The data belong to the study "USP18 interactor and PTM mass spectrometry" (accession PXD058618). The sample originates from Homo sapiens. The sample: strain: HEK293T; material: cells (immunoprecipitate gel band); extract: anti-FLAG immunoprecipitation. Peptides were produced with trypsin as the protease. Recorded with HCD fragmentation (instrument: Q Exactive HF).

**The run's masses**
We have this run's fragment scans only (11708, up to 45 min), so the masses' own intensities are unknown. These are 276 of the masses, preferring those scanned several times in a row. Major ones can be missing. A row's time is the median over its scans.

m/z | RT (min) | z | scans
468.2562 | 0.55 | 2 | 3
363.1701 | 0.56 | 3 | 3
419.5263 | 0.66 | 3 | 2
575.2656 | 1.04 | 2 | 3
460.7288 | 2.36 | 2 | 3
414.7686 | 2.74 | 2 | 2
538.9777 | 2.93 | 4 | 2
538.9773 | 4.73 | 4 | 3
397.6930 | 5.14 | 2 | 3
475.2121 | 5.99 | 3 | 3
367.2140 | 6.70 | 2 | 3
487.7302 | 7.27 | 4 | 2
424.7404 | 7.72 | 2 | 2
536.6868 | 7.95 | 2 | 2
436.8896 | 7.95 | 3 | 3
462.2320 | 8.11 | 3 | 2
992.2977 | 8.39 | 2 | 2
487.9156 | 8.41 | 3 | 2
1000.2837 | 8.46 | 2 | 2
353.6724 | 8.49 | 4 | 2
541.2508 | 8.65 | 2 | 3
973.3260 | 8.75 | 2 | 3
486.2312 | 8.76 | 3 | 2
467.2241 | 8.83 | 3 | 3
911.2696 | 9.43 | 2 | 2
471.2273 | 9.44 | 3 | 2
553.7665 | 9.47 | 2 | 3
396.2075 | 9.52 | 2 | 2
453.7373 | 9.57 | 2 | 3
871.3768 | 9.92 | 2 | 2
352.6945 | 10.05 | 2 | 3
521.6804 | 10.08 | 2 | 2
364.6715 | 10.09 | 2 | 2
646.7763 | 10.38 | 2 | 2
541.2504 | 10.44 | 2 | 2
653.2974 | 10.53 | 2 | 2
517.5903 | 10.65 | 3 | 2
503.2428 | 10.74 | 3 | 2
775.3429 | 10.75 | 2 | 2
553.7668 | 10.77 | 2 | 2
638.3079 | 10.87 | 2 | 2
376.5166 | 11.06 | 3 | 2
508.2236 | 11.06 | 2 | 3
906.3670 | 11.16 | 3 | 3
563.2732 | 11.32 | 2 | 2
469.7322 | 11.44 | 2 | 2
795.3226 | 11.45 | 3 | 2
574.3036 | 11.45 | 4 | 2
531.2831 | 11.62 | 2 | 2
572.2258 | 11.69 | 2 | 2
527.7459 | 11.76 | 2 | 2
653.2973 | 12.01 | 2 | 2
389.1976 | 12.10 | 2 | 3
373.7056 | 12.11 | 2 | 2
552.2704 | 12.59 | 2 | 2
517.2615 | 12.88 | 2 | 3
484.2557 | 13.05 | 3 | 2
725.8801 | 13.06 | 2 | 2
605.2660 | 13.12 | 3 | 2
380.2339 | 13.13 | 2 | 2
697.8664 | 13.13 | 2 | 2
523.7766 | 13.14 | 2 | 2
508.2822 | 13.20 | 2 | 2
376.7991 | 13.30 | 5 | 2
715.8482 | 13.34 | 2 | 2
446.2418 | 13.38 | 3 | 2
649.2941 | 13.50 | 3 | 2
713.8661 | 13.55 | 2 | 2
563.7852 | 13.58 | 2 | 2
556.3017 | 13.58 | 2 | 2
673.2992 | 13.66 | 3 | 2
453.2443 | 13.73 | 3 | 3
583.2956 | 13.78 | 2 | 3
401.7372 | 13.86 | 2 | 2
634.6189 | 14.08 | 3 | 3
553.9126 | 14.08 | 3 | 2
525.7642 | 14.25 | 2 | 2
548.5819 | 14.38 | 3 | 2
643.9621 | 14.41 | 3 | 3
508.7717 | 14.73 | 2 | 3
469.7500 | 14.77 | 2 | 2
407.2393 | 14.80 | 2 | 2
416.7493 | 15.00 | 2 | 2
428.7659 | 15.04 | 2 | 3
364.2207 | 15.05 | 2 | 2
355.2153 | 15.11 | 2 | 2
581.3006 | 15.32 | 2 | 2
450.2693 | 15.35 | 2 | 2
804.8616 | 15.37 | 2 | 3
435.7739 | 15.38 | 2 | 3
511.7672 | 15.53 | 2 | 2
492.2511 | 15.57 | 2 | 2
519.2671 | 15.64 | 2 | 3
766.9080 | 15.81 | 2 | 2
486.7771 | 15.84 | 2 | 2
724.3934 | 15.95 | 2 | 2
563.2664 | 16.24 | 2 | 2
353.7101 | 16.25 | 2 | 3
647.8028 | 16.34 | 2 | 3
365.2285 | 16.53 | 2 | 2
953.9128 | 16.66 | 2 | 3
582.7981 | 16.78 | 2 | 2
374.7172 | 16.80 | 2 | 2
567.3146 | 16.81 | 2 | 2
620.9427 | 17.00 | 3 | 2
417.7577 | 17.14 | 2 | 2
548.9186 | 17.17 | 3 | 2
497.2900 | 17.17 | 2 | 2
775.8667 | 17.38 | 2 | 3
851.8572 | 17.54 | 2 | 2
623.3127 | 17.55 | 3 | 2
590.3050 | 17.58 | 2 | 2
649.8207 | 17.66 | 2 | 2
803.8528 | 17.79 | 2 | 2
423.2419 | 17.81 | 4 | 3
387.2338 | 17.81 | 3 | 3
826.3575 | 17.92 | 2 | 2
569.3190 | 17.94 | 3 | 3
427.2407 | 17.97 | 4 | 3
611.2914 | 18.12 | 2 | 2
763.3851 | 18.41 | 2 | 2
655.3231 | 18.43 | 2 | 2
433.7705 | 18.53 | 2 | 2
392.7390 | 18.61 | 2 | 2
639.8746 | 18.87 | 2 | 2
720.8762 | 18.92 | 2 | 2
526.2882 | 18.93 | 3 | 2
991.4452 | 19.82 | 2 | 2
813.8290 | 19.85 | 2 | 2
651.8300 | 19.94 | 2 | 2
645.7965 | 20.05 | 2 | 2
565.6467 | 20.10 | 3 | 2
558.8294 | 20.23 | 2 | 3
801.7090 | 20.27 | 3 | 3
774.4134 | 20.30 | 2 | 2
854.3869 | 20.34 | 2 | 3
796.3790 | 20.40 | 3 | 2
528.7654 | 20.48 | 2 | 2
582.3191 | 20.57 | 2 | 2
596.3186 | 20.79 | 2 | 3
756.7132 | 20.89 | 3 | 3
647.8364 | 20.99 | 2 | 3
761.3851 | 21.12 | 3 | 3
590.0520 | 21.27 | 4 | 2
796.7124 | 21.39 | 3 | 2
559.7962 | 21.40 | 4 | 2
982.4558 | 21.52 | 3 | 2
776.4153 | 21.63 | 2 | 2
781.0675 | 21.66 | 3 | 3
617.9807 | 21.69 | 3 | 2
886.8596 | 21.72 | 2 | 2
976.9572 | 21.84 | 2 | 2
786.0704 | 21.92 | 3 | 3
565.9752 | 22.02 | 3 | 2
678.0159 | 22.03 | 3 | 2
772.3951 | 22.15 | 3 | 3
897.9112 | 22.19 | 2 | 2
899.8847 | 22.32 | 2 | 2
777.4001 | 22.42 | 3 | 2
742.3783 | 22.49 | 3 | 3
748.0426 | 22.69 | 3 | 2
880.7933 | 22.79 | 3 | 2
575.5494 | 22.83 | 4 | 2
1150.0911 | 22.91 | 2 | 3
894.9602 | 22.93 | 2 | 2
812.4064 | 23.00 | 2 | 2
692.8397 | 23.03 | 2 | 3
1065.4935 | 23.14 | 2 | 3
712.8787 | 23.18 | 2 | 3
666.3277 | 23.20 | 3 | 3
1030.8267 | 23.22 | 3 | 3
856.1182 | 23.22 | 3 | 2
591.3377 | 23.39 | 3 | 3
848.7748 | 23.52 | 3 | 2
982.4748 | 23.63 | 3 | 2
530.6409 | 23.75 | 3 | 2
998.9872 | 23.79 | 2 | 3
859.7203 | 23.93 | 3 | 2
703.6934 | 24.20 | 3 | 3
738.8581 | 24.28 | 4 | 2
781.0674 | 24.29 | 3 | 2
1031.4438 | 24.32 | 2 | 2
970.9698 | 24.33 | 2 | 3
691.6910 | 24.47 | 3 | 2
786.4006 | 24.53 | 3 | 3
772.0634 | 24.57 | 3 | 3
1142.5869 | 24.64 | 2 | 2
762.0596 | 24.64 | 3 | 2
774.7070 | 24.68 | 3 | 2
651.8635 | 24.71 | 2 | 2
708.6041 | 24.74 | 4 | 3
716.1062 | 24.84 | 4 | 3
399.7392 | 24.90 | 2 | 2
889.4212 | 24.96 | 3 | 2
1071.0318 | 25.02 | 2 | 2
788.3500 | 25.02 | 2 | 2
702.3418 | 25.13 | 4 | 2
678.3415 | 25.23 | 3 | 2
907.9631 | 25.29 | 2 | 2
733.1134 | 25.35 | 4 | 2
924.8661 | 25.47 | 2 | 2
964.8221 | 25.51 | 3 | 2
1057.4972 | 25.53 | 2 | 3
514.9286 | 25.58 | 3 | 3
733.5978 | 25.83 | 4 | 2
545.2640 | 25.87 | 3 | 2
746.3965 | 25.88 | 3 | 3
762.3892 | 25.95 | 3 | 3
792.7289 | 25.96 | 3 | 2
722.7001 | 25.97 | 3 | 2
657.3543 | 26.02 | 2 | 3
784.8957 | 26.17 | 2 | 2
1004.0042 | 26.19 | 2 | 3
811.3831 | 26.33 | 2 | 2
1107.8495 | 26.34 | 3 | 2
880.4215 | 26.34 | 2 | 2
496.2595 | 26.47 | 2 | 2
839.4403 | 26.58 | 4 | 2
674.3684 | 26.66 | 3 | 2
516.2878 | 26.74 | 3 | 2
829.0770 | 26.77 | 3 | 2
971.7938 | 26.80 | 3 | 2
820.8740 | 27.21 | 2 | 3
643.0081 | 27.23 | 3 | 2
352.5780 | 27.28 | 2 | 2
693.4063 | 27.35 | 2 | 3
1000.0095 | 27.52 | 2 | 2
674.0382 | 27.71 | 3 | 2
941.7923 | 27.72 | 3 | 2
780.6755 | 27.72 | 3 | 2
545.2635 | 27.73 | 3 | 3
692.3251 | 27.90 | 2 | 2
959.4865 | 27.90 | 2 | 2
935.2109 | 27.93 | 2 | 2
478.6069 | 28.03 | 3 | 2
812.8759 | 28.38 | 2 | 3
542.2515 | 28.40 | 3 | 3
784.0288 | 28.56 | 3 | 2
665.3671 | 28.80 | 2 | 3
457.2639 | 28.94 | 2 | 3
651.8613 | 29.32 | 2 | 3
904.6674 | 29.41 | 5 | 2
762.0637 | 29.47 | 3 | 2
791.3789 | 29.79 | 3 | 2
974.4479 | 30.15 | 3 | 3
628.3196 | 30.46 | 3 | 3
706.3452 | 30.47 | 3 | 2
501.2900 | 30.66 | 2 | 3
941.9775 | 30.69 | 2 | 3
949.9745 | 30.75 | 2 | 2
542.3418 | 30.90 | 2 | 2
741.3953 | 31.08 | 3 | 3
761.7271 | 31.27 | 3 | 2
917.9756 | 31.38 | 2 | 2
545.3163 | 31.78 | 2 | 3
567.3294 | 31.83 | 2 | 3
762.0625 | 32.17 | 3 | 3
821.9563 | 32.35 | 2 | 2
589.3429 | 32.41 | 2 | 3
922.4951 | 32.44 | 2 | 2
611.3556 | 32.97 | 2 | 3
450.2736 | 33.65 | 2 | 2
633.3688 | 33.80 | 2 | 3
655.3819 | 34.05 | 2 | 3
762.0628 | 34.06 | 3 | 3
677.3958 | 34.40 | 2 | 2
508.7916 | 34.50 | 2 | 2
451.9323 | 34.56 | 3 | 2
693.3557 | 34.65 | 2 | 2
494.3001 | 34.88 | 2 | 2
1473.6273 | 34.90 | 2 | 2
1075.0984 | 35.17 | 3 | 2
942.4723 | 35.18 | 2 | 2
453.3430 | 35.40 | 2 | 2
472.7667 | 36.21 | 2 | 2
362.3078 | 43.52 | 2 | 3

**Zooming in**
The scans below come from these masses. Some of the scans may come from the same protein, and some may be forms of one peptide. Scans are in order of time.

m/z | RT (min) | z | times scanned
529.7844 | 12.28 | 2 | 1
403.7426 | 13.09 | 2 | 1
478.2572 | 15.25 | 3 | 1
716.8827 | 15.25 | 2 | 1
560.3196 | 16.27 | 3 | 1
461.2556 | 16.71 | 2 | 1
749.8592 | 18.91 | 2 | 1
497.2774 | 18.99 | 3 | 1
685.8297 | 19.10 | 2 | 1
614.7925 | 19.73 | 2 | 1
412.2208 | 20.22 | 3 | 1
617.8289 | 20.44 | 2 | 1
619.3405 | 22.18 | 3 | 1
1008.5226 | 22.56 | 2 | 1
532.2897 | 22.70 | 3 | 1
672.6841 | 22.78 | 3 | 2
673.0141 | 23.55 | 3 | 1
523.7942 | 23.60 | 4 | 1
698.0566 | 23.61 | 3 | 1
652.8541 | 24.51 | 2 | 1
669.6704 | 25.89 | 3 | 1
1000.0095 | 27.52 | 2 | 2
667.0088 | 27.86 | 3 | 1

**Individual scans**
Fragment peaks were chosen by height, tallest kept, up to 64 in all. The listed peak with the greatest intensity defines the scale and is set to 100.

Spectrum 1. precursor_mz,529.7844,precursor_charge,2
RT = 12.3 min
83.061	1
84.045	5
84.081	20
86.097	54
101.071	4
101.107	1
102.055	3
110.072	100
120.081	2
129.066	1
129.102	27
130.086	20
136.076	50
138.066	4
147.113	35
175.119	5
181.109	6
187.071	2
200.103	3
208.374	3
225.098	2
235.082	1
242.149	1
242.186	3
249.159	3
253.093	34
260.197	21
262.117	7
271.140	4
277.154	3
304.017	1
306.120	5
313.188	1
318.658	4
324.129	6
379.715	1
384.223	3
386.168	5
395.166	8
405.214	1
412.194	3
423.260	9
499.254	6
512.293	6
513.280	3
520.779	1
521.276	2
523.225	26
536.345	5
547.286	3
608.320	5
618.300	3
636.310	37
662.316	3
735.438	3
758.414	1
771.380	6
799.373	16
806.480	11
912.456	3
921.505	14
Proposed peptide: HDAAQLYLK (secure, 99%)
From: Ubl carboxyl-terminal hydrolase 18 (USP18, Q9UMW8)
Fragment assignments: 84.05 (Imm-Q-NH3); 84.08 (Imm-K-NH3); 86.10 (Imm-L/I); 101.07 (Imm-Q); 101.11 (Imm-K); 110.07 (Imm-H); 129.10 (y1-H2O); 130.09 (y1-NH3); 136.08 (Imm-Y); 147.11 (y1); 187.07 (int DA); 200.10 (int AQ); 225.10 (a2); 235.08 (b2-H2O); 242.15 (int QL); 242.19 (y2-H2O); 249.16 (int LY-CO); 253.09 (b2); 260.20 (y2); 262.12 (b5²⁺); 271.14 (int AAQ); 277.15 (int LY); 306.12 (b3-H2O); 313.19 (int AQL); 318.66 (b6²⁺); 324.13 (b3); 384.22 (int AAQL); 386.17 (int DAAQ); 395.17 (b4); 405.21 (int QLY); 423.26 (y3); 520.78 (precursor-H2O²⁺); 521.28 (precursor-NH3²⁺); 523.23 (b5); 536.35 (y4); 618.30 (b6-H2O); 636.31 (b6); 735.44 (y6); 771.38 (a7); 799.37 (b7); 806.48 (y7); 912.46 (b8); 921.51 (y8)

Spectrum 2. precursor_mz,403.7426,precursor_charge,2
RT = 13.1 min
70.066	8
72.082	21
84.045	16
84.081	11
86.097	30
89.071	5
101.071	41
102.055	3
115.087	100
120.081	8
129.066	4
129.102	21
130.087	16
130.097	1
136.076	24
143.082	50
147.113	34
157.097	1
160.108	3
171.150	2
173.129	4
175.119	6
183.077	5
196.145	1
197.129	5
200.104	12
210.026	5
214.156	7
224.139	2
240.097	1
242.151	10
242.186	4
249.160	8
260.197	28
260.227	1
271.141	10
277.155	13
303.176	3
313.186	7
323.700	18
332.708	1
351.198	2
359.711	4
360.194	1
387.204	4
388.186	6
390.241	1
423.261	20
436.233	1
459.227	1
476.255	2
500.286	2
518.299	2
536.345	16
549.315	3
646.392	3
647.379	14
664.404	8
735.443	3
Relative to scan 1, this peptide measures about 252.08 Da lighter. Recurring here: that scan's y1, y2, y3, y4 and y6. Shifted by that mass: that scan's b4 to 143.08 (b2 here), b5 to 271.14 (b3 here).
Proposed peptide: AAQLYLK (secure, 99%)
From: Ubl carboxyl-terminal hydrolase 18 (USP18, Q9UMW8)
Fragment assignments: 84.05 (Imm-Q-NH3); 84.08 (Imm-K-NH3); 86.10 (Imm-L/I); 101.07 (Imm-Q); 115.09 (a2); 129.10 (y1-H2O); 130.09 (y1-NH3); 136.08 (Imm-Y); 143.08 (b2); 147.11 (y1); 200.10 (int AQ); 214.16 (int QL-CO); 242.15 (int QL); 242.19 (y2-H2O); 249.16 (int LY-CO); 260.20 (y2); 271.14 (b3); 277.16 (int LY); 313.19 (int AQL); 332.71 (y5²⁺); 359.71 (y6-NH3²⁺); 390.24 (int LYL); 423.26 (y3); 518.30 (int QLYL); 536.35 (y4); 647.38 (y5-NH3); 664.40 (y5); 735.44 (y6)

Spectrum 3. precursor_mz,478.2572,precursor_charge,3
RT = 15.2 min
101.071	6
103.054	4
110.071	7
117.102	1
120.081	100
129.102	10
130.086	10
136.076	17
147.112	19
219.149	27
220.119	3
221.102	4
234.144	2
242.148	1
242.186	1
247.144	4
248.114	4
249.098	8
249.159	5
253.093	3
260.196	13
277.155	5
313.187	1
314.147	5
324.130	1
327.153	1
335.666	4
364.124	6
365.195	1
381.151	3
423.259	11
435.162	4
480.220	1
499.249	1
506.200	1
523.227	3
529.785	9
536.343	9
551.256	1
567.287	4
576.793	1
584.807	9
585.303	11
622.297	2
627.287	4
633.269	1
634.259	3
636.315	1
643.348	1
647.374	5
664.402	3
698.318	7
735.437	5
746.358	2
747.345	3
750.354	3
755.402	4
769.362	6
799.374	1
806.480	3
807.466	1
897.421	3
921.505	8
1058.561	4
Against scan 1, the neutral mass is about 374.20 Da heavier. The peaks in common include that scan's y1, y2, y3, y4, y6, y7 and y8. Moved by the same mass: that scan's b2 to 627.29 (b5 here), b3 to 698.32 (b6 here), b4 to 769.36 (b7 here), b5 to 897.42 (b8 here).
Proposed peptide: FVQHDAAQLYLK (secure, 99%)
From: Ubl carboxyl-terminal hydrolase 18 (USP18, Q9UMW8)
Fragment assignments: 101.07 (Imm-Q); 110.07 (Imm-H); 120.08 (Imm-F); 129.10 (y1-H2O); 130.09 (y1-NH3); 136.08 (Imm-Y); 147.11 (y1); 219.15 (a2); 242.15 (int QL); 242.19 (y2-H2O); 247.14 (b2); 249.16 (int LY-CO); 253.09 (int HD); 260.20 (y2); 277.16 (int LY); 313.19 (int AQL); 314.15 (b5²⁺); 324.13 (int HDA); 365.20 (int VQH); 381.15 (int QHD); 423.26 (y3); 480.22 (int VQHD); 529.79 (y9²⁺); 536.34 (y4); 584.81 (y10-H2O²⁺); 585.30 (y10-NH3²⁺); 627.29 (b5); 643.35 (y11²⁺); 647.37 (y5-NH3); 664.40 (y5); 698.32 (b6); 735.44 (y6); 769.36 (b7); 806.48 (y7); 897.42 (b8); 921.51 (y8); 1058.56 (y9)

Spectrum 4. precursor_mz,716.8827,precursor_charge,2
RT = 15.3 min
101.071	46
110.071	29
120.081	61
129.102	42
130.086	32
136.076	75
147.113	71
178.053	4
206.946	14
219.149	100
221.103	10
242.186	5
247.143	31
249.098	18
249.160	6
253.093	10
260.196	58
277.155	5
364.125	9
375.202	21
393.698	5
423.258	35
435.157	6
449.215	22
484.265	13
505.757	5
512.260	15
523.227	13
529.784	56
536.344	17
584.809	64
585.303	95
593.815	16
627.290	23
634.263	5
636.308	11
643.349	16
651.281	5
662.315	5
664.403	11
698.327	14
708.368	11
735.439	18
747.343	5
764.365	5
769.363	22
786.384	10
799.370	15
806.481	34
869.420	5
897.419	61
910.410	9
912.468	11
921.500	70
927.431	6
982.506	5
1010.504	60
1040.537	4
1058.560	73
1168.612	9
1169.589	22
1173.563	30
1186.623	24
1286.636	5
The same neutral mass as scan 3, in a different charge state and at about the same time. Shared peaks include that scan's y4, y5, y6, y7, y8, y9, y9²⁺ and y11²⁺.
Proposed peptide: FVQHDAAQLYLK (secure, 99%)
From: Ubl carboxyl-terminal hydrolase 18 (USP18, Q9UMW8)
Fragment assignments: 101.07 (Imm-Q); 110.07 (Imm-H); 120.08 (Imm-F); 129.10 (y1-H2O); 130.09 (y1-NH3); 136.08 (Imm-Y); 147.11 (y1); 219.15 (a2); 242.19 (y2-H2O); 247.14 (b2); 249.16 (int LY-CO); 253.09 (int HD); 260.20 (y2); 277.16 (int LY); 375.20 (b3); 423.26 (y3); 449.22 (b8²⁺); 484.27 (a4); 505.76 (b9²⁺); 512.26 (b4); 529.78 (y9²⁺); 536.34 (y4); 584.81 (y10-H2O²⁺); 585.30 (y10-NH3²⁺); 593.82 (y10²⁺); 627.29 (b5); 643.35 (y11²⁺); 664.40 (y5); 698.33 (b6); 708.37 (precursor-NH3²⁺); 735.44 (y6); 769.36 (b7); 806.48 (y7); 869.42 (a8); 897.42 (b8); 921.50 (y8); 982.51 (a9); 1010.50 (b9); 1058.56 (y9); 1168.61 (y10-H2O); 1169.59 (y10-NH3); 1173.56 (b10); 1186.62 (y10); 1286.64 (b11)

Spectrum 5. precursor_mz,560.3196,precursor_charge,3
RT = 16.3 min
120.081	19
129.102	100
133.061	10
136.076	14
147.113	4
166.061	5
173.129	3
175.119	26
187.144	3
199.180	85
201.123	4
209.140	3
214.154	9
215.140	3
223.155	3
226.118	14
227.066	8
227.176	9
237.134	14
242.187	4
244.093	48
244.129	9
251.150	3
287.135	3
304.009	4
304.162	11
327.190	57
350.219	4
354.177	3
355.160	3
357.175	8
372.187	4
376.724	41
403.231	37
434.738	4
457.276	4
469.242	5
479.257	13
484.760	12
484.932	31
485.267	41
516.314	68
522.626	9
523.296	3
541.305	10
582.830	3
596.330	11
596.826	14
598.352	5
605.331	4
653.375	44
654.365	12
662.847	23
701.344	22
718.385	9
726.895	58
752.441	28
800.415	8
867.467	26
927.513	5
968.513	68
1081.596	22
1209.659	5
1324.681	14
Proposed peptide: LIKDQITDVHLVER (secure, 99%)
From: Ubl carboxyl-terminal hydrolase 18 (USP18, Q9UMW8)
Fragment assignments: 175.12 (y1); 187.14 (int IT-CO); 199.18 (a2); 209.14 (int VH-CO); 215.14 (int IT); 223.16 (int HL-CO); 227.18 (b2); 237.13 (int VH); 242.19 (int IK); 244.09 (int DQ); 244.13 (int KD); 251.15 (int HL); 287.14 (y2-NH3); 304.16 (y2); 327.19 (y5²⁺); 350.22 (int VHL); 357.18 (int DQI); 372.19 (int KDQ); 376.72 (y6²⁺); 403.23 (y3); 484.76 (y8²⁺); 484.93 (y12³⁺); 485.27 (y12³⁺ M+1); 516.31 (y4); 522.63 (y13³⁺); 541.31 (y9²⁺); 596.33 (y10-H2O²⁺); 596.83 (y10-NH3²⁺); 598.35 (b5); 605.33 (y10²⁺); 653.38 (y5); 662.85 (y11²⁺); 718.39 (y12-NH3²⁺); 726.90 (y12²⁺); 752.44 (y6); 867.47 (y7); 927.51 (b8); 968.51 (y8); 1081.60 (y9); 1209.66 (y10); 1324.68 (y11)

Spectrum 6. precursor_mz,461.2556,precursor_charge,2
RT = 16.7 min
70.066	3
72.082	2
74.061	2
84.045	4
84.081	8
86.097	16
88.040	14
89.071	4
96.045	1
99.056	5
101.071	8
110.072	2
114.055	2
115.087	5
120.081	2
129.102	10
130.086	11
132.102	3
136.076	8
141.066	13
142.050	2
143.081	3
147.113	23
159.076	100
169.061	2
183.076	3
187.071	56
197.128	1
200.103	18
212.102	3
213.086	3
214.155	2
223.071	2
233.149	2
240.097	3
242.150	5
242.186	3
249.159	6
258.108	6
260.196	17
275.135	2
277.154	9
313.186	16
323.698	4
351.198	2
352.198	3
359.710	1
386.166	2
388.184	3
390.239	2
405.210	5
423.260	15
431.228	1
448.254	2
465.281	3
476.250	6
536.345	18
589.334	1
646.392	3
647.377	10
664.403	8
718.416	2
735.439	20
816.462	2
Compared with scan 2, this peptide measures about 115.03 Da heavier. Shared peaks include scan 2's y1, y2, y3, y4, y5 and y6. Moved by the same mass: scan 2's b2 to 258.11 (b3 here), b3 to 386.17 (b4 here).
Proposed peptide: DAAQLYLK (secure, 99%)
From: Ubl carboxyl-terminal hydrolase 18 (USP18, Q9UMW8)
Fragment assignments: 84.05 (Imm-Q-NH3); 84.08 (Imm-K-NH3); 86.10 (Imm-L/I); 88.04 (a1); 101.07 (Imm-Q); 115.09 (int AA-CO); 129.10 (y1-H2O); 130.09 (y1-NH3); 136.08 (Imm-Y); 143.08 (int AA); 147.11 (y1); 159.08 (a2); 169.06 (b2-H2O); 187.07 (b2); 200.10 (int AQ); 214.16 (int QL-CO); 240.10 (b3-H2O); 242.15 (int QL); 242.19 (y2-H2O); 249.16 (int LY-CO); 258.11 (b3); 260.20 (y2); 277.15 (int LY); 313.19 (int AQL); 359.71 (y6-NH3²⁺); 386.17 (b4); 390.24 (int LYL); 405.21 (int QLY); 423.26 (y3); 476.25 (int AQLY); 536.35 (y4); 647.38 (y5-NH3); 664.40 (y5); 718.42 (y6-NH3); 735.44 (y6)

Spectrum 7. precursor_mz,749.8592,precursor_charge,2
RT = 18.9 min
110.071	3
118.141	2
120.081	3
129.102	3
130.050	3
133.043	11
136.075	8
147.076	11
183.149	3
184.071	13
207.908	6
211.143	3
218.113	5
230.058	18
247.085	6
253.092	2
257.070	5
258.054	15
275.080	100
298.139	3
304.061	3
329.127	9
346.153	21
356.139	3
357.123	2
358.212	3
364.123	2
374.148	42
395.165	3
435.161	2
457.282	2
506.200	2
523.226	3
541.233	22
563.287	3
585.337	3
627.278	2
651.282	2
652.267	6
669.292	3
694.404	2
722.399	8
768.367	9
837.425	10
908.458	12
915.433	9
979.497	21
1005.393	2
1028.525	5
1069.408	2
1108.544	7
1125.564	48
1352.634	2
Proposed peptide: C(+57.02)NVPLFVQHDAAQ (secure, 99%)
From: Ubl carboxyl-terminal hydrolase 18 (USP18, Q9UMW8)
Fragment assignments: 110.07 (Imm-H); 120.08 (Imm-F); 130.05 (y1-NH3); 133.04 (a1); 147.08 (y1); 183.15 (int PL-CO); 211.14 (int PL); 218.11 (y2); 247.09 (a2); 253.09 (int HD); 257.07 (b2-H2O); 258.05 (b2-NH3); 275.08 (b2); 346.15 (a3); 356.14 (b3-H2O); 357.12 (b3-NH3); 358.21 (int PLF); 374.15 (b3); 395.17 (int HDAA); 457.28 (int VPLF); 523.23 (y5-H2O); 541.23 (y5); 563.29 (y10²⁺); 585.34 (int PLFVQ); 651.28 (y6-H2O); 652.27 (y6-NH3); 669.29 (y6); 722.40 (int PLFVQH); 768.37 (y7); 915.43 (y8); 1028.53 (y9); 1108.54 (y10-NH3); 1125.56 (y10); 1352.63 (b12)

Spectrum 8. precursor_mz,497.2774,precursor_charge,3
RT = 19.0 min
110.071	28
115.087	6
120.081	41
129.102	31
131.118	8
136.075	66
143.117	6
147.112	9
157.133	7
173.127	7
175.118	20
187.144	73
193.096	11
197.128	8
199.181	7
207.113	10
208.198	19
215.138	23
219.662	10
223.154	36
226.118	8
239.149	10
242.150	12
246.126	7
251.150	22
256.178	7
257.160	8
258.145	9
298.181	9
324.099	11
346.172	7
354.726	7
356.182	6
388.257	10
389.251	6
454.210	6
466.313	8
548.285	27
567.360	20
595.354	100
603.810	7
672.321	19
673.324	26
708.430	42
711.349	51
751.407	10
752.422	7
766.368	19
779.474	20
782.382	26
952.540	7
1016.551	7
Proposed peptide: VRPLELAYC(+57.02)LQK (secure, 99%)
From: Ubl carboxyl-terminal hydrolase 18 (USP18, Q9UMW8)
Fragment assignments: 120.08 (b2-NH3²⁺); 129.10 (y1-H2O); 136.08 (Imm-Y); 147.11 (y1); 239.15 (b2-NH3); 242.15 (int LQ); 256.18 (b2); 257.16 (y2-H2O); 258.15 (y2-NH3); 298.18 (b5²⁺); 324.10 (int YC(+57.02)); 354.73 (b6²⁺); 356.18 (y5²⁺); 388.26 (y3); 466.31 (b4); 548.29 (y4); 567.36 (a5); 595.35 (b5); 708.43 (b6); 711.35 (y5); 779.47 (b7); 782.38 (y6)

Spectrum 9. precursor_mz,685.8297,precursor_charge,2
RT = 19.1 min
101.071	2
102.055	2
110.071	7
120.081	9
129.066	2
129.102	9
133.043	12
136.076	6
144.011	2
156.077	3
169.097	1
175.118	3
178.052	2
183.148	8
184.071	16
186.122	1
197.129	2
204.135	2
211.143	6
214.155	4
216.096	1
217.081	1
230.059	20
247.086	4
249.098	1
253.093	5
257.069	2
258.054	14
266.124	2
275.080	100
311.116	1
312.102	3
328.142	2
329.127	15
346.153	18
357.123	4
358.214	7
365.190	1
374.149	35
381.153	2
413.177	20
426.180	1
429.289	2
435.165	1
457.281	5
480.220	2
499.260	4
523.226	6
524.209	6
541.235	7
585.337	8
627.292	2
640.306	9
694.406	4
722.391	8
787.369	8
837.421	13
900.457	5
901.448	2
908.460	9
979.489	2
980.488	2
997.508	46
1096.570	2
Against scan 7, this peptide measures about 128.06 Da lighter. The peaks in common include scan 7's b2 and b3. Moved by the same mass: that scan's y5 to 413.18 (y4 here), y6 to 541.24 (y5 here), y7 to 640.31 (y6 here), y8 to 787.37 (y7 here), y9 to 900.46 (y8 here).
Proposed peptide: C(+57.02)NVPLFVQHDAA (secure, 99%)
From: Ubl carboxyl-terminal hydrolase 18 (USP18, Q9UMW8)
Fragment assignments: 101.07 (Imm-Q); 110.07 (Imm-H); 120.08 (Imm-F); 133.04 (a1); 183.15 (int PL-CO); 197.13 (int VP); 211.14 (int PL); 247.09 (a2); 253.09 (int HD); 257.07 (b2-H2O); 258.05 (b2-NH3); 266.12 (int QH); 275.08 (b2); 346.15 (a3); 357.12 (b3-NH3); 358.21 (int PLF); 365.19 (int VQH); 374.15 (b3); 381.15 (int QHD); 413.18 (y4); 457.28 (int VPLF); 480.22 (int VQHD); 499.26 (y9²⁺); 523.23 (y5-H2O); 524.21 (y5-NH3); 541.24 (y5); 585.34 (int PLFVQ); 640.31 (y6); 787.37 (y7); 900.46 (y8); 979.49 (y9-H2O); 980.49 (y9-NH3); 997.51 (y9); 1096.57 (y10)

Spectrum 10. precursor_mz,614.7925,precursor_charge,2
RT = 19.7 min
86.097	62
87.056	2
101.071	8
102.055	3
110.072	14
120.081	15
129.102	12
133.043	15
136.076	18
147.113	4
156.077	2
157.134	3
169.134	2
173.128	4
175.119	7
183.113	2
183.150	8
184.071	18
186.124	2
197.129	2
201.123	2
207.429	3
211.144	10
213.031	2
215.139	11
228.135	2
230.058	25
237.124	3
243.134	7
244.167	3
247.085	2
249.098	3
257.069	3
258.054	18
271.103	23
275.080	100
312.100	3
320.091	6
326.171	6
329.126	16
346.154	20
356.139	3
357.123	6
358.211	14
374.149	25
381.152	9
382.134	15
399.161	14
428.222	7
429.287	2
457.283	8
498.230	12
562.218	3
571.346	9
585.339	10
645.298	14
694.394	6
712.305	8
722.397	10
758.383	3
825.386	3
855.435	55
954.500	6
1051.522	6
Compared with scan 9, this peptide measures about 142.07 Da lighter. Recurring here: that scan's b2 and b3. Moved by the same mass: that scan's y4 to 271.10 (y2 here), y5 to 399.16 (y3 here), y6 to 498.23 (y4 here), y7 to 645.30 (y5 here), y8 to 758.38 (y6 here).
Proposed peptide: C(+57.02)NVPLFVQHD (secure, 99%)
From: Ubl carboxyl-terminal hydrolase 18 (USP18, Q9UMW8)
Fragment assignments: 86.10 (Imm-L/I); 87.06 (Imm-N); 101.07 (Imm-Q); 110.07 (Imm-H); 120.08 (Imm-F); 133.04 (a1); 169.13 (int VP-CO); 183.15 (int PL-CO); 197.13 (int VP); 211.14 (int PL); 228.14 (int VQ); 247.09 (a2); 257.07 (b2-H2O); 258.05 (b2-NH3); 271.10 (y2); 275.08 (b2); 346.15 (a3); 356.14 (b3-H2O); 357.12 (b3-NH3); 358.21 (int PLF); 374.15 (b3); 381.15 (y3-H2O); 382.13 (y3-NH3); 399.16 (y3); 428.22 (y7²⁺); 457.28 (int VPLF); 498.23 (y4); 585.34 (int PLFVQ); 645.30 (y5); 722.40 (int PLFVQH); 758.38 (y6); 855.44 (y7); 954.50 (y8); 1051.52 (y9-NH3)

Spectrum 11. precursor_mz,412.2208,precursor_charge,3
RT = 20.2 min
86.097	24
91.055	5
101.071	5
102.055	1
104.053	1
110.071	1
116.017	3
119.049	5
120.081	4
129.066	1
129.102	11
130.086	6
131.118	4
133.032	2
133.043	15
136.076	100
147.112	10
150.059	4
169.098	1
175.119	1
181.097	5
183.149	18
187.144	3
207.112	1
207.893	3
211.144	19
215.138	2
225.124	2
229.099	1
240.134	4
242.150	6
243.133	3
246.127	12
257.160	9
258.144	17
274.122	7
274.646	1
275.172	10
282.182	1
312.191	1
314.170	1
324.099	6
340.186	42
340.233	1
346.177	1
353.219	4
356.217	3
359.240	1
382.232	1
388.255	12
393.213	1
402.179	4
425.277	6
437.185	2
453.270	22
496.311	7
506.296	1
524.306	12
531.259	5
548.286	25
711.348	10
Against scan 8, this peptide measures about 255.17 Da lighter. The peaks in common include that scan's y1, y3, y4 and y5. Shifted by that mass: scan 8's b4 to 211.14 (b2 here), b5 to 340.19 (b3 here), b6 to 453.27 (b4 here), b7 to 524.31 (b5 here).
Proposed peptide: PLELAYC(+57.02)LQK (secure, 99%)
From: Ubl carboxyl-terminal hydrolase 18 (USP18, Q9UMW8)
Fragment assignments: 86.10 (Imm-L/I); 101.07 (Imm-Q); 102.06 (Imm-E); 129.10 (y1-H2O); 130.09 (y1-NH3); 133.04 (Imm-C(cam)); 136.08 (Imm-Y); 147.11 (y1); 183.15 (a2); 211.14 (b2); 215.14 (int LE-CO); 225.12 (int LE-H2O); 242.15 (int LQ); 243.13 (int LE); 246.13 (int C(+57.02)L-CO); 257.16 (y2-H2O); 258.14 (y2-NH3); 274.12 (int C(+57.02)L); 274.65 (y4²⁺); 275.17 (y2); 312.19 (a3); 314.17 (int ELA); 324.10 (int YC(+57.02)); 340.19 (b3); 356.22 (int LEL); 388.26 (y3); 402.18 (int C(+57.02)LQ); 425.28 (a4); 437.19 (int YC(+57.02)L); 453.27 (b4); 496.31 (a5); 506.30 (b5-H2O); 524.31 (b5); 531.26 (y4-NH3); 548.29 (y4); 711.35 (y5)

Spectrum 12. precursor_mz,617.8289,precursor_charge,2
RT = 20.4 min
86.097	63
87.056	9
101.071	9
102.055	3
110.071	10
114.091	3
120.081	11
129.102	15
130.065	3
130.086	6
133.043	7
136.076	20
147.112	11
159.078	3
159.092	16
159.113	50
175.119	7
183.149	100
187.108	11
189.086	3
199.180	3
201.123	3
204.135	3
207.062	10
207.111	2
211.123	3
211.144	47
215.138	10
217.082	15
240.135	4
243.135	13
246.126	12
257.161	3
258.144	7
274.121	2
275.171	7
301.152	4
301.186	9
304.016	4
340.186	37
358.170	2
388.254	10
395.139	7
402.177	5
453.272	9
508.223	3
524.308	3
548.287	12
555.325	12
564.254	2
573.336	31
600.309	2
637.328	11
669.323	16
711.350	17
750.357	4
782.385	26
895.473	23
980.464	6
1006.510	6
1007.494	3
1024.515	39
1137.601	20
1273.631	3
Same neutral mass as scan 11, in a different charge state and at about the same time. Shared peaks include scan 11's b3, b4, b5, y1, y2, y3, y4 and y5.
Proposed peptide: PLELAYC(+57.02)LQK (secure, 99%)
From: Ubl carboxyl-terminal hydrolase 18 (USP18, Q9UMW8)
Fragment assignments: 86.10 (Imm-L/I); 101.07 (Imm-Q); 102.06 (Imm-E); 129.10 (y1-H2O); 130.09 (y1-NH3); 133.04 (Imm-C(cam)); 136.08 (Imm-Y); 147.11 (y1); 183.15 (a2); 211.14 (b2); 215.14 (int LE-CO); 243.14 (int LE); 246.13 (int C(+57.02)L-CO); 257.16 (y2-H2O); 258.14 (y2-NH3); 274.12 (int C(+57.02)L); 275.17 (y2); 340.19 (b3); 388.25 (y3); 395.14 (int AYC(+57.02)); 453.27 (b4); 508.22 (int LAYC(+57.02)); 524.31 (b5); 548.29 (y4); 711.35 (y5); 782.39 (y6); 895.47 (y7); 1006.51 (y8-H2O); 1007.49 (y8-NH3); 1024.52 (y8); 1137.60 (y9)

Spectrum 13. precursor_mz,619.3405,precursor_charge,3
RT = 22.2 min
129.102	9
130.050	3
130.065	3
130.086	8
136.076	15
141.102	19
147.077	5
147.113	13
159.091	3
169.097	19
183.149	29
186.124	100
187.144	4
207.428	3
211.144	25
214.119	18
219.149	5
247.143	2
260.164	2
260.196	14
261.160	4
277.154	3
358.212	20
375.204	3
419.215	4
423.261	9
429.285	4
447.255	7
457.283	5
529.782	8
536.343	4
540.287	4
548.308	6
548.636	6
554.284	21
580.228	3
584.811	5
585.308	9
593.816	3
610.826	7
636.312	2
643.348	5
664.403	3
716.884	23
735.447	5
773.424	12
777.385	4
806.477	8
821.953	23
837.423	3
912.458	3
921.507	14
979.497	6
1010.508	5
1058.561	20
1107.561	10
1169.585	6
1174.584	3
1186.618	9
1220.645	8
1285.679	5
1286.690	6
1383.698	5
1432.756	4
Compared with scan 4, this peptide measures about 423.25 Da heavier. Recurring here: scan 4's y6, y7, y8, y9, y9²⁺, y10, y10²⁺ and y11²⁺.
Proposed peptide: NVPLFVQHDAAQLYLK (secure, 99%)
From: Ubl carboxyl-terminal hydrolase 18 (USP18, Q9UMW8)
Fragment assignments: 129.10 (y1-H2O); 130.09 (y1-NH3); 136.08 (Imm-Y); 147.11 (y1); 183.15 (int PL-CO); 186.12 (a2); 211.14 (int PL); 214.12 (b2); 219.15 (int FV-CO); 247.14 (int FV); 260.16 (y4-NH3²⁺); 260.20 (y2); 261.16 (int LF); 277.15 (int LY); 358.21 (int PLF); 375.20 (int FVQ); 423.26 (y3); 457.28 (int VPLF); 529.78 (y9²⁺); 536.34 (y4); 584.81 (y10-H2O²⁺); 593.82 (y10²⁺); 643.35 (y11²⁺); 664.40 (y5); 716.88 (y12²⁺); 735.45 (y6); 773.42 (y13²⁺); 806.48 (y7); 821.95 (y14²⁺); 921.51 (y8); 1058.56 (y9); 1169.59 (y10-NH3); 1186.62 (y10); 1285.68 (y11); 1286.69 (y11 M+1); 1432.76 (y12)

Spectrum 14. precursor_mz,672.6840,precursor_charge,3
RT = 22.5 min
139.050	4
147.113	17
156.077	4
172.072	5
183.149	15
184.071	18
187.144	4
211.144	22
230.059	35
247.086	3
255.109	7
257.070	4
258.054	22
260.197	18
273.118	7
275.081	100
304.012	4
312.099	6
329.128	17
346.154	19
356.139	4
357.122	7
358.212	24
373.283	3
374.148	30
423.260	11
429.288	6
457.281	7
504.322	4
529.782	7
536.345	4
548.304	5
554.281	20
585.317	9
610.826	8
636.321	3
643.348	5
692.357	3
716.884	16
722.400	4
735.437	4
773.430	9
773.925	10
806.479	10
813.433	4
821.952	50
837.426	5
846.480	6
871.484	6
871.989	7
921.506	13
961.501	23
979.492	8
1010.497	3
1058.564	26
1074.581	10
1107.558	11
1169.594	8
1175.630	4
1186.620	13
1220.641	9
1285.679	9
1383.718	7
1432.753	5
Compared with scan 13, the neutral mass is about 160.03 Da heavier. The peaks in common include that scan's y9²⁺, y10, y11, y11²⁺, y12, y12²⁺, y13²⁺ and y14²⁺. Shifted by that mass: that scan's b2 to 374.15 (b3 here).
Proposed peptide: C(+57.02)NVPLFVQHDAAQLYLK (secure, 99%)
From: Ubl carboxyl-terminal hydrolase 18 (USP18, Q9UMW8)
Fragment assignments: 147.11 (y1); 183.15 (int PL-CO); 211.14 (int PL); 247.09 (a2); 257.07 (b2-H2O); 258.05 (b2-NH3); 260.20 (y2); 275.08 (b2); 346.15 (a3); 356.14 (b3-H2O); 357.12 (b3-NH3); 358.21 (int PLF); 374.15 (b3); 423.26 (y3); 457.28 (int VPLF); 529.78 (y9²⁺); 536.35 (y4); 548.30 (y14³⁺); 643.35 (y11²⁺); 716.88 (y12²⁺); 722.40 (int PLFVQH); 735.44 (y6); 773.43 (y13²⁺); 773.93 (y13²⁺ M+1); 806.48 (y7); 813.43 (y14-NH3²⁺); 821.95 (y14²⁺); 871.48 (y15²⁺); 871.99 (y15²⁺ M+1); 921.51 (y8); 1058.56 (y9); 1169.59 (y10-NH3); 1186.62 (y10); 1285.68 (y11); 1432.75 (y12)

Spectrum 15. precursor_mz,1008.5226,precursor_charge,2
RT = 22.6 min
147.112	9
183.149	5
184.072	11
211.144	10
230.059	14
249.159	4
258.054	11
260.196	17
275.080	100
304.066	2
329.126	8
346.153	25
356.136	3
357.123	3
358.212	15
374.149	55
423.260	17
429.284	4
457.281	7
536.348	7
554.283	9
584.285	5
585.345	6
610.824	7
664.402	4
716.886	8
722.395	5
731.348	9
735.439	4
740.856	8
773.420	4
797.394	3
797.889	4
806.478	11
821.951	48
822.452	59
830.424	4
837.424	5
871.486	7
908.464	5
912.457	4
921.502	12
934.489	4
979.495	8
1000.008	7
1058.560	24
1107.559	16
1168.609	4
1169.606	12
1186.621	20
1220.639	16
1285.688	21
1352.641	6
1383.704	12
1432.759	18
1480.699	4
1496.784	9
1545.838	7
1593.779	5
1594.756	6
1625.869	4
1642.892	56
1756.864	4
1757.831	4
The same neutral mass as scan 14, in a different charge state and at about the same time. Recurring here: scan 14's y9, y10, y11, y12, y12²⁺, y13²⁺, y14²⁺ and y15²⁺.
Proposed peptide: C(+57.02)NVPLFVQHDAAQLYLK (secure, 99%)
From: Ubl carboxyl-terminal hydrolase 18 (USP18, Q9UMW8)
Fragment assignments: 147.11 (y1); 183.15 (int PL-CO); 211.14 (int PL); 258.05 (b2-NH3); 260.20 (y2); 275.08 (b2); 346.15 (a3); 356.14 (b3-H2O); 357.12 (b3-NH3); 358.21 (int PLF); 374.15 (b3); 423.26 (y3); 457.28 (int VPLF); 536.35 (y4); 584.29 (b5); 664.40 (y5); 716.89 (y12²⁺); 722.40 (int PLFVQH); 731.35 (b6); 735.44 (y6); 740.86 (b13²⁺); 773.42 (y13²⁺); 797.39 (b14²⁺); 797.89 (b14²⁺ M+1); 806.48 (y7); 821.95 (y14²⁺); 822.45 (y14²⁺ M+1); 830.42 (b7); 871.49 (y15²⁺); 921.50 (y8); 1000.01 (precursor-NH3²⁺); 1058.56 (y9); 1168.61 (y10-H2O); 1186.62 (y10); 1285.69 (y11); 1352.64 (b12); 1432.76 (y12); 1480.70 (b13); 1545.84 (y13); 1593.78 (b14); 1625.87 (y14-NH3); 1642.89 (y14)

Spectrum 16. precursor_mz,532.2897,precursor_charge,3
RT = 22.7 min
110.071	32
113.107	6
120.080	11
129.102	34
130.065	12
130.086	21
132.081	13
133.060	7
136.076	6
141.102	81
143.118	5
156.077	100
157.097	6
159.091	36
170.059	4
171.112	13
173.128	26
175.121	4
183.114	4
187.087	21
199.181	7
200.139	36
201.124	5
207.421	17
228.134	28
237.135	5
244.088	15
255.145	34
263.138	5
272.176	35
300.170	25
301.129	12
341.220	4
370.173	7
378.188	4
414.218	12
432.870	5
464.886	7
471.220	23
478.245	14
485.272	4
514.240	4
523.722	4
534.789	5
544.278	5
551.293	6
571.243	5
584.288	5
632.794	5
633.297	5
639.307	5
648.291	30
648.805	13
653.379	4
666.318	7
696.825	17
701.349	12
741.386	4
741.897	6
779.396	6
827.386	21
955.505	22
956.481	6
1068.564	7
Proposed peptide: LWNLIKDQITDVH (secure, 99%)
From: Ubl carboxyl-terminal hydrolase 18 (USP18, Q9UMW8)
Fragment assignments: 110.07 (Imm-H); 156.08 (y1); 159.09 (Imm-W); 237.14 (y2-H2O); 255.15 (y2); 272.18 (a2); 300.17 (b2); 341.22 (int NLI); 370.17 (y3); 414.22 (b3); 471.22 (y4); 478.25 (y8²⁺); 485.27 (int IKDQ); 534.79 (y9²⁺); 741.39 (y12²⁺); 827.39 (y7); 1068.56 (y9)

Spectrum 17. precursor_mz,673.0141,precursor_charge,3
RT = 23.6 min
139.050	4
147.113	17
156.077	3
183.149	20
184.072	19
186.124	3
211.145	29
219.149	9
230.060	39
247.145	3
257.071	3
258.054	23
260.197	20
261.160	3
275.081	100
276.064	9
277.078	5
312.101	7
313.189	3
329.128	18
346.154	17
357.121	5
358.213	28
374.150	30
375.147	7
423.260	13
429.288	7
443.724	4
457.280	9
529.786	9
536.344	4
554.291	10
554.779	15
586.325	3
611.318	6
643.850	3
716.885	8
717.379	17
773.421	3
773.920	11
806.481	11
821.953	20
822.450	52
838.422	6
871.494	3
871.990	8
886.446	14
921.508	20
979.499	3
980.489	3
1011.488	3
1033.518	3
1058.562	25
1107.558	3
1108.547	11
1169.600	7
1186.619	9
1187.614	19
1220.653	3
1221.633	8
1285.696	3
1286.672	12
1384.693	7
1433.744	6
Compared with scan 15, the neutral mass is about 0.99 Da heavier. The peaks in common include scan 15's b3, y1, y2, y3, y4, y7, y8 and y9. Moved by the same mass, divided by the ion's charge: that scan's y10 to 1187.61, y11 to 1286.67, y12 to 1433.74, y12²⁺ to 717.38, y13²⁺ to 773.92.
Proposed peptide: C(+57.02)NVPLFVQ(+0.98)HDAAQLYLK (probable, 95%)
From: Ubl carboxyl-terminal hydrolase 18 (USP18, Q9UMW8)
Fragment assignments: 147.11 (y1); 183.15 (int PL-CO); 211.15 (int PL); 219.15 (int FV-CO); 247.15 (int FV); 257.07 (b2-H2O); 258.05 (b2-NH3); 260.20 (y2); 261.16 (int LF); 275.08 (b2); 313.19 (int AQL); 346.15 (a3); 357.12 (b3-NH3); 358.21 (int PLF); 374.15 (b3); 423.26 (y3); 457.28 (int VPLF); 529.79 (y9²⁺); 536.34 (y4); 586.33 (int PLFVQ(+0.98)); 643.85 (y11²⁺); 717.38 (y12²⁺); 773.92 (y13²⁺); 806.48 (y7); 822.45 (y14²⁺); 871.99 (y15²⁺); 921.51 (y8); 1058.56 (y9); 1169.60 (y10-H2O); 1187.61 (y10); 1286.67 (y11); 1433.74 (y12)

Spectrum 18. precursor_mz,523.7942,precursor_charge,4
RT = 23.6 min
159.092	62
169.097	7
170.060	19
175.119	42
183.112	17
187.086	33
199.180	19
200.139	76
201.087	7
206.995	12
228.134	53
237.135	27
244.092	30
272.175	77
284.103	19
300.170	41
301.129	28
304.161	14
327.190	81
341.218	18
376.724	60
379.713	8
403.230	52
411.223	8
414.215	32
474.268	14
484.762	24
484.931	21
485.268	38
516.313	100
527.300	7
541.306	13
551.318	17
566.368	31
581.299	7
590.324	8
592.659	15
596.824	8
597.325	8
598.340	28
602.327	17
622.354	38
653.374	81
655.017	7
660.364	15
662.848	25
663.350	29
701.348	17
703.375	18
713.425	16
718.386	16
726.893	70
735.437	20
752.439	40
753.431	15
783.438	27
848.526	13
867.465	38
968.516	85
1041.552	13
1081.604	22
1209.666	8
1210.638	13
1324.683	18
Compared with scan 5, the neutral mass is about 413.21 Da heavier. Shared peaks include that scan's y8²⁺, y9, y9²⁺, y10, y11, y11²⁺, y12²⁺ and y12³⁺. Shifted by that mass, divided by the ion's charge: scan 5's y13³⁺ to 660.36 (y16³⁺ here).
Proposed peptide: LWNLIKDQITDVHLVER (secure, 99%)
From: Ubl carboxyl-terminal hydrolase 18 (USP18, Q9UMW8)
Fragment assignments: 159.09 (Imm-W); 175.12 (y1); 200.14 (int NL-CO); 228.13 (int NL); 237.14 (int VH); 244.09 (int DQ); 272.18 (a2); 300.17 (b2); 301.13 (int WN); 304.16 (y2); 327.19 (y5²⁺); 341.22 (int NLI); 376.72 (y6²⁺); 403.23 (y3); 414.22 (b3); 484.76 (y8²⁺); 484.93 (y12³⁺); 485.27 (int IKDQ); 516.31 (y4); 527.30 (b4); 541.31 (y9²⁺); 596.82 (y10-NH3²⁺); 597.33 (y10-NH3²⁺ M+1); 598.34 (y15³⁺); 653.37 (y5); 660.36 (y16³⁺); 662.85 (y11²⁺); 663.35 (y11²⁺ M+1); 718.39 (y12-NH3²⁺); 726.89 (y12²⁺); 752.44 (y6); 783.44 (y13²⁺); 867.47 (y7); 968.52 (y8); 1081.60 (y9); 1209.67 (y10); 1324.68 (y11)

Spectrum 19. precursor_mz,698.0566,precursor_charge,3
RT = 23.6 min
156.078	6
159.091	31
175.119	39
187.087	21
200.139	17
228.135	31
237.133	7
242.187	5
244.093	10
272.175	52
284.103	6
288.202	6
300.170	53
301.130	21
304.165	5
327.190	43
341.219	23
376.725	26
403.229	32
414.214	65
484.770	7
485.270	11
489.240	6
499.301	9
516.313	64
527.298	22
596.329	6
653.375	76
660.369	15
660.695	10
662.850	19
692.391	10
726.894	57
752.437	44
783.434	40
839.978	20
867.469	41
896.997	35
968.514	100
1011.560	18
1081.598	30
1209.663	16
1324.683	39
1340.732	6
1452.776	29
The same neutral mass as scan 18, at another charge and at about the same time. Recurring here: that scan's y7, y8, y9, y10, y11, y11²⁺, y12²⁺ and y13²⁺.
Proposed peptide: LWNLIKDQITDVHLVER (secure, 99%)
From: Ubl carboxyl-terminal hydrolase 18 (USP18, Q9UMW8)
Fragment assignments: 159.09 (Imm-W); 175.12 (y1); 200.14 (int NL-CO); 228.14 (int NL); 237.13 (int VH); 242.19 (int IK); 244.09 (int DQ); 272.18 (a2); 300.17 (b2); 301.13 (int WN); 304.17 (y2); 327.19 (y5²⁺); 341.22 (int NLI); 376.73 (y6²⁺); 403.23 (y3); 414.21 (b3); 485.27 (int IKDQ); 499.30 (a4); 516.31 (y4); 527.30 (b4); 596.33 (y10-H2O²⁺); 653.38 (y5); 662.85 (y11²⁺); 726.89 (y12²⁺); 752.44 (y6); 783.43 (y13²⁺); 839.98 (y14²⁺); 867.47 (y7); 897.00 (y15²⁺); 968.51 (y8); 1011.56 (b8); 1081.60 (y9); 1209.66 (y10); 1324.68 (y11); 1340.73 (b11); 1452.78 (y12)

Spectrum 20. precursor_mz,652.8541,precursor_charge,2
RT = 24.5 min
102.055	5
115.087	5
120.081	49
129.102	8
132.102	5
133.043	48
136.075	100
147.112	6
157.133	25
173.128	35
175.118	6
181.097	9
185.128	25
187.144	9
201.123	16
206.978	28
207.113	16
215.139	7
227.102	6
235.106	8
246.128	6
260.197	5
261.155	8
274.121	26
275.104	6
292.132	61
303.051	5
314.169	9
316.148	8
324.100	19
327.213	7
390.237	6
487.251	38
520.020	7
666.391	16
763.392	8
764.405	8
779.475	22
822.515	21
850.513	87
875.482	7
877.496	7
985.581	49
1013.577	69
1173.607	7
Proposed peptide: AVRPLELAYC(+57.02)L (secure, 99%)
From: Ubl carboxyl-terminal hydrolase 18 (USP18, Q9UMW8)
Fragment assignments: 102.06 (Imm-E); 132.10 (y1); 133.04 (Imm-C(cam)); 136.08 (Imm-Y); 157.13 (int LA-CO); 185.13 (int LA); 207.11 (int AY-CO); 235.11 (int AY); 274.12 (y2-H2O); 292.13 (y2); 314.17 (int ELA); 324.10 (int YC(+57.02)); 327.21 (b3); 390.24 (b7²⁺); 666.39 (b6); 779.48 (b7); 822.52 (a8); 850.51 (b8); 985.58 (a9); 1013.58 (b9); 1173.61 (b10)

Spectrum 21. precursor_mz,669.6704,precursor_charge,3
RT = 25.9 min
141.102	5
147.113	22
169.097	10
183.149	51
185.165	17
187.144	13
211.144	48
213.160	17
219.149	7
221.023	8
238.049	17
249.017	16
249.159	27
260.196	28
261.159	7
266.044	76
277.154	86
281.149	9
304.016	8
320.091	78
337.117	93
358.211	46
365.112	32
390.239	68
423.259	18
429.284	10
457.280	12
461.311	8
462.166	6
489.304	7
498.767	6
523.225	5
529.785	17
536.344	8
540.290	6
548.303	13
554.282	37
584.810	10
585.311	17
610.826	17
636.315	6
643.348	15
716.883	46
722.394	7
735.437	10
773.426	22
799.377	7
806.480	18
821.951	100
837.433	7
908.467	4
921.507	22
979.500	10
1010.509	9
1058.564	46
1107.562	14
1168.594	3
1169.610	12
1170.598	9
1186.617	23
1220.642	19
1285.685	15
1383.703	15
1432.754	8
Relative to scan 14, the neutral mass is about 9.04 Da lighter. The peaks in common include scan 14's y10, y11, y11²⁺, y12, y12²⁺, y13²⁺, y14²⁺ and y14³⁺. Shifted by that mass: scan 14's b2 to 266.04, b3 to 365.11.
Proposed peptide: C(+47.98)NVPLFVQHDAAQLYLK (probable, 90%)
From: Ubl carboxyl-terminal hydrolase 18 (USP18, Q9UMW8)
Fragment assignments: 147.11 (y1); 183.15 (int PL-CO); 211.14 (int PL); 238.05 (a2); 249.02 (b2-NH3); 249.16 (int LY-CO); 260.20 (y2); 261.16 (int LF); 266.04 (b2); 277.15 (int LY); 337.12 (a3); 358.21 (int PLF); 365.11 (b3); 390.24 (int LYL); 423.26 (y3); 457.28 (int VPLF); 462.17 (b4); 529.79 (y9²⁺); 536.34 (y4); 548.30 (y14³⁺); 584.81 (y10-H2O²⁺); 643.35 (y11²⁺); 716.88 (y12²⁺); 722.39 (int PLFVQH); 735.44 (y6); 773.43 (y13²⁺); 806.48 (y7); 821.95 (y14²⁺); 921.51 (y8); 1058.56 (y9); 1186.62 (y10); 1285.69 (y11); 1432.75 (y12)

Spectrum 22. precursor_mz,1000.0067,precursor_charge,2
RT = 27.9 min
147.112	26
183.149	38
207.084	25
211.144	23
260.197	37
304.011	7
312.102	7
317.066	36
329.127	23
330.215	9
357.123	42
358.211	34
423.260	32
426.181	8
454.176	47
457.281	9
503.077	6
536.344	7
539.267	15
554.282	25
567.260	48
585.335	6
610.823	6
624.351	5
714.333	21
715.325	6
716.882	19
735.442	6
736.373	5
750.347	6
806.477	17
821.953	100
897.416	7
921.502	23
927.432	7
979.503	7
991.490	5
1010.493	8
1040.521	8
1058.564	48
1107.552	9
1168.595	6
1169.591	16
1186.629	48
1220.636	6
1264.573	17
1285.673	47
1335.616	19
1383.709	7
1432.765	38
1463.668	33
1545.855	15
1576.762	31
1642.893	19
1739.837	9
Compared with scan 14, this peptide measures about 17.03 Da lighter. The peaks in common include that scan's y6, y7, y8, y9, y10, y12, y12²⁺ and y14²⁺. Moved by the same mass: that scan's b3 to 357.12.
Proposed peptide: C(+57.02)N(-17.03)VPLFVQHDAAQLYLK (favoured, 75%)
From: Ubl carboxyl-terminal hydrolase 18 (USP18, Q9UMW8), if the peptide is right
Fragment assignments: 147.11 (y1); 183.15 (int PL-CO); 211.14 (int PL); 260.20 (y2); 329.13 (a3); 357.12 (b3); 358.21 (int PLF); 423.26 (y3); 426.18 (a4); 454.18 (b4); 457.28 (int VPLF); 536.34 (y4); 539.27 (a5); 567.26 (b5); 714.33 (b6); 716.88 (y12²⁺); 735.44 (y6); 806.48 (y7); 821.95 (y14²⁺); 921.50 (y8); 991.49 (precursor-NH3²⁺); 1058.56 (y9); 1169.59 (y10-NH3); 1186.63 (y10); 1264.57 (b11); 1335.62 (b12); 1432.77 (y12); 1463.67 (b13); 1545.86 (y13); 1576.76 (b14); 1642.89 (y14); 1739.84 (b15)

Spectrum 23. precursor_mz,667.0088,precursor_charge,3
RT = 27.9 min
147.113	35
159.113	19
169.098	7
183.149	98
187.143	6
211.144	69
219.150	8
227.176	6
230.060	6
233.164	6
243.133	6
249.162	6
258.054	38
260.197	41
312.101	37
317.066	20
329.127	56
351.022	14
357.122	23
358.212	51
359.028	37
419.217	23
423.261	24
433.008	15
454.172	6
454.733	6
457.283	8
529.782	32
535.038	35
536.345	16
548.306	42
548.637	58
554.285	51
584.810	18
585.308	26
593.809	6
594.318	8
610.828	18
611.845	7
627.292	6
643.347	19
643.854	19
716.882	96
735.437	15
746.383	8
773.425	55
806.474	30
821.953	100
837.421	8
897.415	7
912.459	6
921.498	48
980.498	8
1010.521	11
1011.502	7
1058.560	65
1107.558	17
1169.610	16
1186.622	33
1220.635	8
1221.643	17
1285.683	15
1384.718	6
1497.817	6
Relative to scan 14, the neutral mass is about 17.03 Da lighter. Shared peaks include scan 14's y9²⁺, y10, y11, y11²⁺, y12²⁺, y13²⁺, y14²⁺ and y14³⁺. Shifted by that mass: that scan's b2 to 258.05, b3 to 357.12.
Proposed peptide: C(+57.02)N(-17.03)VPLFVQHDAAQLYLK (favoured, 75%)
From: Ubl carboxyl-terminal hydrolase 18 (USP18, Q9UMW8), if the peptide is right
Fragment assignments: 147.11 (y1); 183.15 (int PL-CO); 211.14 (int PL); 230.06 (a2); 258.05 (b2); 260.20 (y2); 329.13 (a3); 357.12 (b3); 358.21 (int PLF); 423.26 (y3); 454.17 (b4); 457.28 (int VPLF); 529.78 (y9²⁺); 536.35 (y4); 548.31 (y14³⁺); 548.64 (y14³⁺ M+1); 584.81 (y10-H2O²⁺); 585.31 (y10-NH3²⁺); 593.81 (y10²⁺); 643.35 (y11²⁺); 643.85 (y11²⁺ M+1); 716.88 (y12²⁺); 735.44 (y6); 773.43 (y13²⁺); 806.47 (y7); 821.95 (y14²⁺); 921.50 (y8); 1058.56 (y9); 1169.61 (y10-NH3); 1186.62 (y10); 1285.68 (y11)

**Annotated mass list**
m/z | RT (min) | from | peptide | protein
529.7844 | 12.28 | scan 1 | HDAAQLYLK | USP18
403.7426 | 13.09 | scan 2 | AAQLYLK | USP18
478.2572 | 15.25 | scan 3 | FVQHDAAQLYLK | USP18
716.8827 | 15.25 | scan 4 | FVQHDAAQLYLK | USP18
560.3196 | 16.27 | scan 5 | LIKDQITDVHLVER | USP18
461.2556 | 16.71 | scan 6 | DAAQLYLK | USP18
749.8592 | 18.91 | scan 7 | C(+57.02)NVPLFVQHDAAQ | USP18
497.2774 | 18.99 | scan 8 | VRPLELAYC(+57.02)LQK | USP18
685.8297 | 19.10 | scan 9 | C(+57.02)NVPLFVQHDAA | USP18
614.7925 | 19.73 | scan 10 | C(+57.02)NVPLFVQHD | USP18
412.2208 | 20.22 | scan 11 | PLELAYC(+57.02)LQK | USP18
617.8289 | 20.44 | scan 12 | PLELAYC(+57.02)LQK | USP18
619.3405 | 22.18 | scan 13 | NVPLFVQHDAAQLYLK | USP18
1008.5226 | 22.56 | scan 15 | C(+57.02)NVPLFVQHDAAQLYLK | USP18
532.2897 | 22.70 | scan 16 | LWNLIKDQITDVH | USP18
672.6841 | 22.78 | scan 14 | C(+57.02)NVPLFVQHDAAQLYLK | USP18
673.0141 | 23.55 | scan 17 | C(+57.02)NVPLFVQ(+0.98)HDAAQLYLK | USP18
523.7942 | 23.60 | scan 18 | LWNLIKDQITDVHLVER | USP18
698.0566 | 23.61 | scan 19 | LWNLIKDQITDVHLVER | USP18
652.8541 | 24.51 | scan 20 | AVRPLELAYC(+57.02)L | USP18
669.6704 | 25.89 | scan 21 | C(+47.98)NVPLFVQHDAAQLYLK | USP18
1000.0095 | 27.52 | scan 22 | C(+57.02)N(-17.03)VPLFVQHDAAQLYLK (uncertain) | USP18, if the peptide is right
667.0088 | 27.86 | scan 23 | C(+57.02)N(-17.03)VPLFVQHDAAQLYLK (uncertain) | USP18, if the peptide is right

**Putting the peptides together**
- Scans 1, 2, 3, 4, 5, 6, 7, 8, 9, 10, 11, 12, 13, 14, 15, 16, 17, 18, 19, 20 and 21: 15 peptides of Ubl carboxyl-terminal hydrolase 18 (USP18, Q9UMW8). These scans cover residues 117-163 of its 372 residues. Scans 22 and 23 may belong here too.